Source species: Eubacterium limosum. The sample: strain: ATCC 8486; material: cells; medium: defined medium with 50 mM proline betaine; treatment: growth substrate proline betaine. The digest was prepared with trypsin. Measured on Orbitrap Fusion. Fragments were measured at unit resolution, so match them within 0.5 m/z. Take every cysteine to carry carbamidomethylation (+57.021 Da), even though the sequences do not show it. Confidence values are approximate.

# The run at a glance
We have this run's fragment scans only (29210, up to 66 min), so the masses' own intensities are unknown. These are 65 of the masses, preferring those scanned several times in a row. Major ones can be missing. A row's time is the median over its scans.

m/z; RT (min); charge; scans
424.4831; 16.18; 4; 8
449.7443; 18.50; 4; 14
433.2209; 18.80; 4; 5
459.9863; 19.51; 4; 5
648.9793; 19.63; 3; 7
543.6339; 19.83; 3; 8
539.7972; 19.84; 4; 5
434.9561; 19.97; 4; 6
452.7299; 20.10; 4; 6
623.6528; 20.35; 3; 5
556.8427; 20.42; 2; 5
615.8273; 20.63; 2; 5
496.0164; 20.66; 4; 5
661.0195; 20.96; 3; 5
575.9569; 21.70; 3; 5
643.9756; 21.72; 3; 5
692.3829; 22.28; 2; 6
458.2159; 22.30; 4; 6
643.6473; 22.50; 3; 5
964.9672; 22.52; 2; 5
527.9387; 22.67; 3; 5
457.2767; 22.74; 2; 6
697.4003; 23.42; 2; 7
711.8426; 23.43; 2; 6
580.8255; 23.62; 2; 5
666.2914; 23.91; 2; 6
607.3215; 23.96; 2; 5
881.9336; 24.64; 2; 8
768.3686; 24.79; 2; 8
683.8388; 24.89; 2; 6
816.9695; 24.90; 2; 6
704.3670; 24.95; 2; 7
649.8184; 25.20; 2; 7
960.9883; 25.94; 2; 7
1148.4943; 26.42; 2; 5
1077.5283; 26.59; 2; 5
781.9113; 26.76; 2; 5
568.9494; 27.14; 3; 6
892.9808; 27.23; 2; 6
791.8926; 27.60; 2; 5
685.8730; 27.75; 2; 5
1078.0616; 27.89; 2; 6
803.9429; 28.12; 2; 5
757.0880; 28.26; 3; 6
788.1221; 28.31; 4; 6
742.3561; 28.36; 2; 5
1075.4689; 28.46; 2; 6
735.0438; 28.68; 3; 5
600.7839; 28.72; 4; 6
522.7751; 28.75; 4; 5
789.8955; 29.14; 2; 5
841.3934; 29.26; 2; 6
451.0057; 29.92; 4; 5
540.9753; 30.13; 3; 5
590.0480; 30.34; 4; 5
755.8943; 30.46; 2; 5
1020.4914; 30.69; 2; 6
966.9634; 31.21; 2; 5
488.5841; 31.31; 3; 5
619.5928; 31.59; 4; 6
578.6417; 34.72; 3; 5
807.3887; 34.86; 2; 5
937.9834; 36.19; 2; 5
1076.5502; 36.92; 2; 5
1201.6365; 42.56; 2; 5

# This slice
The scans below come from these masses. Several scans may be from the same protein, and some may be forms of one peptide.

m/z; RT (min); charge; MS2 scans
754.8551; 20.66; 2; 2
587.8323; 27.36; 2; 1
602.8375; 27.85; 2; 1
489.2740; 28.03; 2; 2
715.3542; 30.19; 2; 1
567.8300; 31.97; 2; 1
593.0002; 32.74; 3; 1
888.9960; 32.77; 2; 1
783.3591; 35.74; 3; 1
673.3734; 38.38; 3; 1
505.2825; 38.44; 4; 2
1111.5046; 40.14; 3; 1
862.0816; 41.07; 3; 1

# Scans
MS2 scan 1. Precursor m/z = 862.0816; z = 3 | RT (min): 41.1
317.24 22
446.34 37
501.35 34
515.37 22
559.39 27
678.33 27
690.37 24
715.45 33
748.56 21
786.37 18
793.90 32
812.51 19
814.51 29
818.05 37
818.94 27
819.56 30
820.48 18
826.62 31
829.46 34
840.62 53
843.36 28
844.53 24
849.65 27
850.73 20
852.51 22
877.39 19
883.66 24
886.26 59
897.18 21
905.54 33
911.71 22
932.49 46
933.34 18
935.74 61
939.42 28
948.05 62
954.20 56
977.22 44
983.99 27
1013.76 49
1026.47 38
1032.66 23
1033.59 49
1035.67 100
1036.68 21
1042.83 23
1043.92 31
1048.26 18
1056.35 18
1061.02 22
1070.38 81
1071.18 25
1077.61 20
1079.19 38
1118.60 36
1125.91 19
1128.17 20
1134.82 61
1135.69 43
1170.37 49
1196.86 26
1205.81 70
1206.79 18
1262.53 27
Fragment annotation: 317.24 (y(3) +AAR), 446.34 (y(4) +E), 559.39 (y(5) +I), 690.37 (y(6) +M), 819.56 (y(7) +E), 932.49 (y(8) +L), 1118.60 (y(10) +SV), 840.62 (y(16)^2+), 897.18 (y(17)^2+ +L), 954.20 (y(18)^2+ +N), 1035.67 (y(19)^2+ +Y), 515.37 (b(5)), 678.33 (b(6) +Y), 905.54 (b(8) +NL), 1077.61 (b(10) +GN(deam)), 1262.53 (b(12) +GQ), 883.66 (b(17)^2+), 948.05 (b(18)^2+ +E), 1013.76 (b(19)^2+ +M), 1070.38 (b(20)^2+ +I), 1134.82 (b(21)^2+ +E), 1170.37 (b(22)^2+ +A), 1205.81 (b(23)^2+ +A), 818.05 (b(16)-H2O^2+), 1196.86 (b(23)-H2O^2+), 820.48 (y(7) isotope), 933.34 (y(8) isotope)
Peptide candidates:
1. NESAIYNLGN(deam)GQGFSVLEMIEAAR, 0.80
2. NESAIYNLGNGQ(deam)GFSVLEMIEAAR, 0.10

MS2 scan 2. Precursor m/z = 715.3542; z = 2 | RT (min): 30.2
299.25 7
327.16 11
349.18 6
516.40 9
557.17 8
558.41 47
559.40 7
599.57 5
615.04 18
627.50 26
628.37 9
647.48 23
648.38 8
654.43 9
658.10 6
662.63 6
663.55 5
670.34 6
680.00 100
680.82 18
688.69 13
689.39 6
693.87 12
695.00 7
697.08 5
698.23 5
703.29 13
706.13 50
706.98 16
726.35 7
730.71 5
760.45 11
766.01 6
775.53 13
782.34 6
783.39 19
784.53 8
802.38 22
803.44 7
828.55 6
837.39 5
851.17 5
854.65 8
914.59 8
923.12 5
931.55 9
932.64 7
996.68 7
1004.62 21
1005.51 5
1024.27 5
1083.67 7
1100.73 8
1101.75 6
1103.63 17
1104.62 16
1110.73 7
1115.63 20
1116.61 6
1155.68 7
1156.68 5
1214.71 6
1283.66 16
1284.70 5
Fragment annotation: 516.40 (y(4)), 647.48 (y(5) +M), 760.45 (y(6) +I), 1004.62 (y(8) +DE), 1103.63 (y(9) +V), 327.16 (b(2) +YY), 670.34 (b(5) +VDE), 783.39 (b(6) +I), 914.59 (b(7) +M), 1155.68 (b(9) +QI), 1283.66 (b(10) +Q), 299.25 (a(2)), 706.13 (precursor-H2O^2+), 648.38 (y(5) isotope), 784.53 (b(6) isotope), 1005.51 (y(8) isotope), 1156.68 (b(9) isotope), 1284.70 (b(10) isotope)
Peptide candidates:
1. YYVDEIMQIQK, 0.99

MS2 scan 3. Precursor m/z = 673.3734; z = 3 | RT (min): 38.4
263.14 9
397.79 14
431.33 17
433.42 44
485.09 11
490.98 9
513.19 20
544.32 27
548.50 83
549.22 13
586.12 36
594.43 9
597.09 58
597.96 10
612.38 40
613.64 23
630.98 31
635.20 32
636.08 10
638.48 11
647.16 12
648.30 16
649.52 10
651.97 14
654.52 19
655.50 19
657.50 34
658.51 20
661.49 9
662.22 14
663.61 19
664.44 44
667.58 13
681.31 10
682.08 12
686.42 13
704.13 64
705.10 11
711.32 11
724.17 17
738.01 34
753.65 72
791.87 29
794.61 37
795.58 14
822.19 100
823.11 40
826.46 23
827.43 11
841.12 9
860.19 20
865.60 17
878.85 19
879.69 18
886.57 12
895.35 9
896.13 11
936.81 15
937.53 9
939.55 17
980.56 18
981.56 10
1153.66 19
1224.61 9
Fragment annotation: 431.33 (y(4)), 544.32 (y(5) +L), 657.50 (y(6) +I), 397.79 (y(7)^2+ +H), 865.60 (y(8) +A), 433.42 (y(8)^2+), 980.56 (y(9) +D), 490.98 (y(9)^2+), 597.09 (y(11)^2+ +LV), 654.52 (y(12)^2+ +D), 704.13 (y(13)^2+ +V), 753.65 (y(14)^2+ +V), 822.19 (y(15)^2+ +H), 548.50 (y(15)^3+), 878.85 (y(16)^2+ +I), 586.12 (y(16)^3+), 635.20 (y(17)^3+ +F), 263.14 (b(2) +DF), 513.19 (b(4) +IH), 612.38 (b(5) +V), 711.32 (b(6) +V), 826.46 (b(7) +D), 939.55 (b(8) +L), 1153.66 (b(10) +VD), 1224.61 (b(11) +A), 681.31 (b(12)^2+ +H), 738.01 (b(13)^2+ +I), 936.81 (b(17)^2+), 594.43 (b(5)-H2O), 794.61 (y(7) or b(14)^2+), 667.58 (precursor-H2O^3+), 827.43 (b(7) isotope), 981.56 (y(9) isotope)
Peptide candidates:
1. DFIHVVDLVDAHILGINK, 0.85
2. DFIHVVDLVDAHILGLNK, 0.10

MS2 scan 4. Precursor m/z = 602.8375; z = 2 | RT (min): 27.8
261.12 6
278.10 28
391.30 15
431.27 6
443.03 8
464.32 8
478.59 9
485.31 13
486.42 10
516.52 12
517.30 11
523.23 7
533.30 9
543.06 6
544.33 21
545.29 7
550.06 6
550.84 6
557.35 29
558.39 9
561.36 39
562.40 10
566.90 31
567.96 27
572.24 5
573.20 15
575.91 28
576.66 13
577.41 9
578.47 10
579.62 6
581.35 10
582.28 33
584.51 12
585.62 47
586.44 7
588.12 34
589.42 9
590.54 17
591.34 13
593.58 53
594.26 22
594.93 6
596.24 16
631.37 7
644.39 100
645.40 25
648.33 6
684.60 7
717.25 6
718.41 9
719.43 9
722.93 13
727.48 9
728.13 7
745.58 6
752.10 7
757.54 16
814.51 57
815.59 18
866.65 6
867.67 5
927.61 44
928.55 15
Fragment annotation: 557.35 (y(5)), 644.39 (y(6) +S), 757.54 (y(7) +I), 814.51 (y(8) +G), 927.61 (y(9) +L), 464.32 (y(9)^2+), 278.10 (b(2) +YN), 391.30 (b(3) +L), 561.36 (b(5) +GI), 648.33 (b(6) +S), 261.12 (b(2)-NH3), 431.27 (b(4)-NH3), 544.33 (b(5)-NH3), 631.37 (b(6)-NH3), 727.48 (b(7)-H2O), 533.30 (a(5)), 593.58 (precursor-H2O^2+), 545.29 (b(5)-NH3 isotope), 558.39 (y(5) isotope), 562.40 (b(5) isotope), 645.40 (y(6) isotope), 815.59 (y(8) isotope), 928.55 (y(9) isotope)
Peptide candidates:
1. YNLGISPATIR, 0.99

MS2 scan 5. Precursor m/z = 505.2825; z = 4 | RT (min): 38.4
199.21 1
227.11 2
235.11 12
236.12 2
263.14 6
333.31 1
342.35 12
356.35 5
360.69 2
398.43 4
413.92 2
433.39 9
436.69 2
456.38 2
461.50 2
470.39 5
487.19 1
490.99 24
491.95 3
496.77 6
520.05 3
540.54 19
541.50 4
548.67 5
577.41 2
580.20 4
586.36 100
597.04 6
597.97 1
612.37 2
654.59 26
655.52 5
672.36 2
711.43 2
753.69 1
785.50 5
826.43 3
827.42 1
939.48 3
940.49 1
Same neutral mass as scan 3, at another charge and at about the same time. Recurring here: scan 3's b(2), b(7), b(8), y(8)^2+, y(9)^2+, y(11)^2+, y(12)^2+ and y(16)^3+.
Fragment annotation: 433.39 (y(8)^2+), 490.99 (y(9)^2+ +D), 540.54 (y(10)^2+ +V), 597.04 (y(11)^2+ +L), 654.59 (y(12)^2+ +D), 586.36 (y(16)^3+), 263.14 (b(2) +DF), 826.43 (b(7)), 413.92 (b(7)^2+), 939.48 (b(8) +L), 470.39 (b(8)^2+), 520.05 (b(9)^2+ +V), 785.50 (b(14)-H2O^2+), 235.11 (a(2)), 827.42 (b(7) isotope), 940.49 (b(8) isotope)
Peptide candidates:
1. DFIHVVDLVDAHILGINK, 0.85
2. DFIHVVDLVDAHILGLNK, 0.10

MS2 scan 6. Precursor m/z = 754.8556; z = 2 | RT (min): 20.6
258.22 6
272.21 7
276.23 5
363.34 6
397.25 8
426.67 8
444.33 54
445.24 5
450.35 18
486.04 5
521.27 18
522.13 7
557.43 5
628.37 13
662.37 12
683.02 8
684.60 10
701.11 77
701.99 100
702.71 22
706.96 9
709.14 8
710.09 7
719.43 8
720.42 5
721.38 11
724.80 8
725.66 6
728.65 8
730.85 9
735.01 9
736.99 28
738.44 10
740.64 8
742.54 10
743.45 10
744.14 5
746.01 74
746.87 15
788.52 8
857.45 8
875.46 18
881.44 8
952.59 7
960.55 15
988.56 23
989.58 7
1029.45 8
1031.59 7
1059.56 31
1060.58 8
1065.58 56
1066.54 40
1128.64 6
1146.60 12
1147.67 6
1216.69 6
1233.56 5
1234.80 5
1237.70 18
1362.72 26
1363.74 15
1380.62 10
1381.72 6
Fragment annotation: 276.23 (y(2) +EK), 363.34 (y(3) +S), 450.35 (y(4) +S), 521.27 (y(5) +A), 721.38 (y(7) +SI), 881.44 (y(8) +C), 952.59 (y(9) +A), 1065.58 (y(10) +I), 1237.70 (y(12) +GD), 272.21 (b(2) +RD), 444.33 (b(4) +GD), 557.43 (b(5) +I), 628.37 (b(6) +A), 788.52 (b(7) +C), 875.46 (b(8) +S), 988.56 (b(9) +I), 1059.56 (b(10) +A), 1146.60 (b(11) +S), 1233.56 (b(12) +S), 1362.72 (b(13) +E), 258.22 (y(2)-H2O), 857.45 (b(8)-H2O), 1128.64 (b(11)-H2O), 1216.69 (b(12)-NH3), 960.55 (a(9)), 1031.59 (a(10)), 746.01 (precursor-H2O^2+), 445.24 (b(4) isotope), 522.13 (y(5) isotope), 989.58 (b(9) isotope), 1060.58 (b(10) isotope), 1066.54 (y(10) isotope), 1147.67 (b(11) isotope), 1363.74 (b(13) isotope)
Peptide candidates:
1. RDGDIACSIASSEK, 0.99

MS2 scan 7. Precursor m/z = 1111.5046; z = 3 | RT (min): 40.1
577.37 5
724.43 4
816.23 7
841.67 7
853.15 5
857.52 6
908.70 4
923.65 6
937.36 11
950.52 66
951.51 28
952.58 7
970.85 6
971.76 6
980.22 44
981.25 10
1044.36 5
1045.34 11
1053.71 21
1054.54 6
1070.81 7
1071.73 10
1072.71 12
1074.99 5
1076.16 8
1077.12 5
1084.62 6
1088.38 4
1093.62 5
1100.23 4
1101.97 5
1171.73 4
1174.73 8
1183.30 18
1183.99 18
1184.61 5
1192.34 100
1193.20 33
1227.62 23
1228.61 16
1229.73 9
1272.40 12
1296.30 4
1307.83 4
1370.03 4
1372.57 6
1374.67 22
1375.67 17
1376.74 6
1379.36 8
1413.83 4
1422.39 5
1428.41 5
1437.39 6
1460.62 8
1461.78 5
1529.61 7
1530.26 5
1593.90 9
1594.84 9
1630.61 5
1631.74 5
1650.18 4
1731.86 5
Fragment annotation: 577.37 (y(5)), 724.43 (y(6) +F), 950.52 (y(8) +PE), 1227.62 (y(10) +NY), 1374.67 (y(11) +F), 908.70 (y(15)^2+), 937.36 (y(16)^2+ +G), 1272.40 (y(22)^2+), 1307.83 (y(23)^2+ +A), 1460.62 (b(13)), 1630.61 (b(15) +GL), 1731.86 (b(16) +T), 923.65 (b(17)^2+ +N), 980.22 (b(18)^2+ +L), 1053.71 (b(19)^2+ +F), 1192.34 (b(21)^2+ +NY), 1422.39 (b(25)^2+), 1593.90 (b(28)^2+ +DVE), 1183.30 (b(21)-H2O^2+), 951.51 (y(8) isotope), 1375.67 (y(11) isotope), 1461.78 (b(13) isotope), 1631.74 (b(15) isotope)
Peptide candidates:
1. DTLMEEASDIHSMGLTNLFNYPEFSDVEK, 0.99

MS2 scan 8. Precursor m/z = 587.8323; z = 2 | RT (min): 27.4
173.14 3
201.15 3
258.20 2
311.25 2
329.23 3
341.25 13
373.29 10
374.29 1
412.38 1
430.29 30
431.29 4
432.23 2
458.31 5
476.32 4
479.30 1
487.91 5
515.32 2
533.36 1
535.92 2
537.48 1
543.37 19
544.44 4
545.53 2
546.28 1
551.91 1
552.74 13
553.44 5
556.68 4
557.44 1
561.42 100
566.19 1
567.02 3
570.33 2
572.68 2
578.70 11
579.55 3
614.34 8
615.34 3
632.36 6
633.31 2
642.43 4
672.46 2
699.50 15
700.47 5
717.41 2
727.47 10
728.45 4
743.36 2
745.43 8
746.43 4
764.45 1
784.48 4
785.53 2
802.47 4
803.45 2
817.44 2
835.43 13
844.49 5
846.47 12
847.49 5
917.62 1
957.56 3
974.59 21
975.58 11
Fragment annotation: 373.29 (y(3) +PTR), 430.29 (y(4) +G), 543.37 (y(5) +I), 642.43 (y(6) +V), 699.50 (y(7) +G), 846.47 (y(8) +F), 974.59 (y(10) +GA), 487.91 (y(10)^2+), 201.15 (b(2) +TV), 329.23 (b(4) +GA), 476.32 (b(5) +F), 632.36 (b(7) +GV), 745.43 (b(8) +I), 802.47 (b(9) +G), 341.25 (y(7)-H2O^2+), 957.56 (y(10)-NH3), 458.31 (b(5)-H2O), 515.32 (b(6)-H2O), 614.34 (b(7)-H2O), 727.47 (b(8)-H2O), 784.48 (b(9)-H2O), 173.14 (a(2)), 578.70 (precursor-H2O^2+), 374.29 (y(3) isotope), 431.29 (y(4) isotope), 544.44 (y(5) isotope), 615.34 (b(7)-H2O isotope), 633.31 (b(7) isotope), 700.47 (y(7) isotope), 746.43 (b(8) isotope), 785.53 (b(9)-H2O isotope), 803.45 (b(9) isotope), 847.49 (y(8) isotope), 975.58 (y(10) isotope)
Peptide candidates:
1. TVGAFGVIGPTR, 0.99

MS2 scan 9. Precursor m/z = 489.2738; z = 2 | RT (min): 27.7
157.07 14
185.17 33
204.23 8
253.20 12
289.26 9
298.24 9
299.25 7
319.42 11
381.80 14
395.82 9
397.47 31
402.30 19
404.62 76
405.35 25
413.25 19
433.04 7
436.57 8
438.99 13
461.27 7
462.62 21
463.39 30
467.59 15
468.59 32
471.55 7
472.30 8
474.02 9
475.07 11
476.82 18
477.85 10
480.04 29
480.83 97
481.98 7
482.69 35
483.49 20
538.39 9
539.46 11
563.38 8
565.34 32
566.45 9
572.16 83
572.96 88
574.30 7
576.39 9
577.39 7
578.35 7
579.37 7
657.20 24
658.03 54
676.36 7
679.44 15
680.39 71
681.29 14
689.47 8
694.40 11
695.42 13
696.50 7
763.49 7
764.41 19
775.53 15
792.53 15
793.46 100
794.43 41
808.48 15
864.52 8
Fragment annotation: 289.26 (y(2) +NR), 402.30 (y(3) +L), 565.34 (y(4) +Y), 680.39 (y(5) +D), 793.46 (y(6) +L), 397.47 (y(6)^2+), 864.52 (y(7) +A), 185.17 (b(2) +LA), 298.24 (b(3) +L), 413.25 (b(4) +D), 576.39 (b(5) +Y), 689.47 (b(6) +L), 157.07 (a(2) or y(1)-H2O), 566.45 (y(4) isotope), 681.29 (y(5) isotope), 794.43 (y(6) isotope)
Peptide candidates:
1. LALDYLNR, 0.99

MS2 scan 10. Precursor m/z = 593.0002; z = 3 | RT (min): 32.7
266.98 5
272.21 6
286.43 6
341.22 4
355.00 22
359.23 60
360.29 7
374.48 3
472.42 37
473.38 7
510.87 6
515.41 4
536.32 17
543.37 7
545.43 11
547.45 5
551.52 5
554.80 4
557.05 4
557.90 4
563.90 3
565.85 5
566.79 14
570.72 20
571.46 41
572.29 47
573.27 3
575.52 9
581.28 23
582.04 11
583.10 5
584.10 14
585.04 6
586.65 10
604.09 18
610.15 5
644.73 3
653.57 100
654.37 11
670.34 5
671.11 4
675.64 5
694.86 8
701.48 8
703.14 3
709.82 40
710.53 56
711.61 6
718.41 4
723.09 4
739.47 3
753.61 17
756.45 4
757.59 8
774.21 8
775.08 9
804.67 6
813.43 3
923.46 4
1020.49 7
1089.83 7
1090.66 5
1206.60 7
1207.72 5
Fragment annotation: 359.23 (y(3) +SPR), 472.42 (y(4) +L), 571.46 (y(5) +V), 757.59 (y(7) +SV), 675.64 (y(12)^2+), 756.45 (b(7)), 1020.49 (b(9) +YT), 510.87 (b(9)^2+), 1206.60 (b(11) +SV), 604.09 (b(11)^2+), 653.57 (b(12)^2+ +V), 709.82 (b(13)^2+ +L), 753.61 (b(14)^2+ +S), 341.22 (y(3)-H2O), 774.21 (y(14)-H2O^2+), 545.43 (b(10)-H2O^2+), 360.29 (y(3) isotope), 473.38 (y(4) isotope), 1207.72 (b(11) isotope)
Peptide candidates:
1. VLSQLTNYTSVVLSPR, 0.99

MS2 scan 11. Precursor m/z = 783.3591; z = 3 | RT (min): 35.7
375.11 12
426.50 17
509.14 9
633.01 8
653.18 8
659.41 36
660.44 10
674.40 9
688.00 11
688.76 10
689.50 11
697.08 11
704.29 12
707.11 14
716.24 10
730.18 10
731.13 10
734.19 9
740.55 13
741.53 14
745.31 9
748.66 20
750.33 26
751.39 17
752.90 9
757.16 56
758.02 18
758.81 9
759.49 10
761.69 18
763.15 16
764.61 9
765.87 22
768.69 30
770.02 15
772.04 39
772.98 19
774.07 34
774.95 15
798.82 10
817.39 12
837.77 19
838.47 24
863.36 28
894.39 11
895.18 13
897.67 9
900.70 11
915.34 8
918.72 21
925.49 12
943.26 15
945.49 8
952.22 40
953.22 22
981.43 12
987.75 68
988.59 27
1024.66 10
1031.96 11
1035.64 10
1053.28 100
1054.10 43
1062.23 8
Fragment annotation: 741.53 (y(7)), 659.41 (y(12)^2+), 894.39 (y(16)^2+), 952.22 (y(17)^2+ +D), 987.75 (y(18)^2+ +A), 1053.28 (y(19)^2+ +M), 375.11 (b(3) +NEM), 674.40 (b(6) +ADL), 740.55 (b(13)^2+)
Peptide candidates:
1. NEMADLEDLGFLMQPHTSSGR, 0.90

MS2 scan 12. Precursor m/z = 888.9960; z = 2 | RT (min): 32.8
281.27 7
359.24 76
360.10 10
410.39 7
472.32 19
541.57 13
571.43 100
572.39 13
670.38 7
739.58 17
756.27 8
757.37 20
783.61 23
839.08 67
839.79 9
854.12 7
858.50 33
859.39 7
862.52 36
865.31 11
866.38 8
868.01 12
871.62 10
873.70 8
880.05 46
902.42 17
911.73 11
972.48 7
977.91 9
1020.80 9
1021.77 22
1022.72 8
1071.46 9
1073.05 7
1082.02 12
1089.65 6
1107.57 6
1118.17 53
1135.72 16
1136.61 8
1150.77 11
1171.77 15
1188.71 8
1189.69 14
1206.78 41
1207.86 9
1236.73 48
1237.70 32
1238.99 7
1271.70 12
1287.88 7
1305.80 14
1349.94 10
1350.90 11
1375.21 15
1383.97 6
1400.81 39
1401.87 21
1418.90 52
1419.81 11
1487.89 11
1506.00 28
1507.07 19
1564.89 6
The same neutral mass as scan 10, at another charge and at about the same time. Shared peaks include scan 10's b(11), y(3), y(4) and y(5).
Fragment annotation: 359.24 (y(3) +SPR), 472.32 (y(4) +L), 571.43 (y(5) +V), 670.38 (y(6) +V), 858.50 (y(8) +TS), 1021.77 (y(9) +Y), 1135.72 (y(10) +N), 1236.73 (y(11) +T), 1349.94 (y(12) +L), 1564.89 (y(14) +SQ), 839.79 (y(15)^2+ +L), 541.57 (b(5)), 1107.57 (b(10)), 1206.78 (b(11) +V), 1305.80 (b(12) +V), 1418.90 (b(13) +L), 1506.00 (b(14) +S), 410.39 (b(4)-H2O), 1089.65 (b(10)-H2O), 1188.71 (b(11)-H2O), 1189.69 (b(11)-NH3), 1287.88 (b(12)-H2O), 1400.81 (b(13)-H2O), 1487.89 (b(14)-H2O), 880.05 (precursor-H2O^2+), 360.10 (y(3) isotope), 572.39 (y(5) isotope), 859.39 (y(8) isotope), 1022.72 (y(9) isotope), 1136.61 (y(10) isotope), 1207.86 (b(11) isotope), 1237.70 (y(11) isotope), 1419.81 (b(13) isotope), 1507.07 (b(14) isotope)
Peptide candidates:
1. VLSQLTNYTSVVLSPR, 0.99

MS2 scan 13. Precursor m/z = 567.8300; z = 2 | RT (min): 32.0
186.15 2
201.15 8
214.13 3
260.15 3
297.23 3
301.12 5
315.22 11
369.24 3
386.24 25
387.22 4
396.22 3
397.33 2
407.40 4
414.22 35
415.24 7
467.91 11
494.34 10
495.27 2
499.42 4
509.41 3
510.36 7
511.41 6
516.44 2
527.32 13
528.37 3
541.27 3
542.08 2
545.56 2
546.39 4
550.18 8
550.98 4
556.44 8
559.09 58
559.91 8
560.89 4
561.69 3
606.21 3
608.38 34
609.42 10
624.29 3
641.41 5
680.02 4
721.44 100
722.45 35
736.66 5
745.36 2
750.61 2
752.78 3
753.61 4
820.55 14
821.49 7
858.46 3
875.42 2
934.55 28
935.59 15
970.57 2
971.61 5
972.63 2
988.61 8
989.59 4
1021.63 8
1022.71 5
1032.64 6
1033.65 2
Fragment annotation: 260.15 (y(2) +LK), 407.40 (y(3) +F), 494.34 (y(4) +S), 608.38 (y(5) +N), 721.44 (y(6) +L), 820.55 (y(7) +V), 934.55 (y(8) +N), 467.91 (y(8)^2+), 1021.63 (y(9) +S), 201.15 (b(2) +LS), 315.22 (b(3) +N), 414.22 (b(4) +V), 527.32 (b(5) +L), 641.41 (b(6) +N), 875.42 (b(8) +SF), 988.61 (b(9) +L), 297.23 (b(3)-H2O), 396.22 (b(4)-H2O), 509.41 (b(5)-H2O), 510.36 (b(5)-NH3), 624.29 (b(6)-NH3), 858.46 (b(8)-NH3), 970.57 (b(9)-H2O), 971.61 (b(9)-NH3), 386.24 (a(4)), 559.09 (precursor-H2O^2+), 415.24 (b(4) isotope), 495.27 (y(4) isotope), 528.37 (b(5) isotope), 609.42 (y(5) isotope), 722.45 (y(6) isotope), 821.49 (y(7) isotope), 935.59 (y(8) isotope), 972.63 (b(9)-NH3 isotope), 989.59 (b(9) isotope), 1022.71 (y(9) isotope)
Peptide candidates:
1. LSNVLNSFLK, 0.99

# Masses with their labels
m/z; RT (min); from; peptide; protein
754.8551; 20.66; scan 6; RDGDIACSIASSEK; UDP-glucose 4-epimerase (A0AAC9QT07)
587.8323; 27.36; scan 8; TVGAFGVIGPTR; hrcA
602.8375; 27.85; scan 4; YNLGISPATIR; hrcA
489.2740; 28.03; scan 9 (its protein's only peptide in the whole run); LALDYLNR; Thioether cross-link-forming SCIFF peptide maturase (A0AAC9QTR7) (rests on one peptide)
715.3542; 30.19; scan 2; YYVDEIMQIQK; hrcA
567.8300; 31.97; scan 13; LSNVLNSFLK; hrcA
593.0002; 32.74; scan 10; VLSQLTNYTSVVLSPR; hrcA
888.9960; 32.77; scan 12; VLSQLTNYTSVVLSPR; hrcA
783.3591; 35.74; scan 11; NEMADLEDLGFLMQPHTSSGR; hrcA
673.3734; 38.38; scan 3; DFIHVVDLVDAHILGINK; UDP-glucose 4-epimerase (A0AAC9QT07)
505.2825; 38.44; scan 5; DFIHVVDLVDAHILGINK; UDP-glucose 4-epimerase (A0AAC9QT07)
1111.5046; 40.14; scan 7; DTLMEEASDIHSMGLTNLFNYPEFSDVEK; hrcA
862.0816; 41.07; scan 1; NESAIYNLGN(deam)GQGFSVLEMIEAAR (site uncertain); UDP-glucose 4-epimerase (A0AAC9QT07)

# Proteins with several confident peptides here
- Scans 1, 3, 5 and 6: 3 peptides of UDP-glucose 4-epimerase (B2M23_07310, A0AAC9QT07). These scans cover residues 222-239, 243-266 and 281-294 of its 321 residues.
- Scans 2, 4, 7, 8, 10, 11, 12 and 13: 7 peptides of Heat-inducible transcription repressor HrcA (hrcA, A0AAC9QTU8). These scans cover residues 34-65, 74-84, 114-129, 178-187, 222-250 and 306-317 of its 344 residues.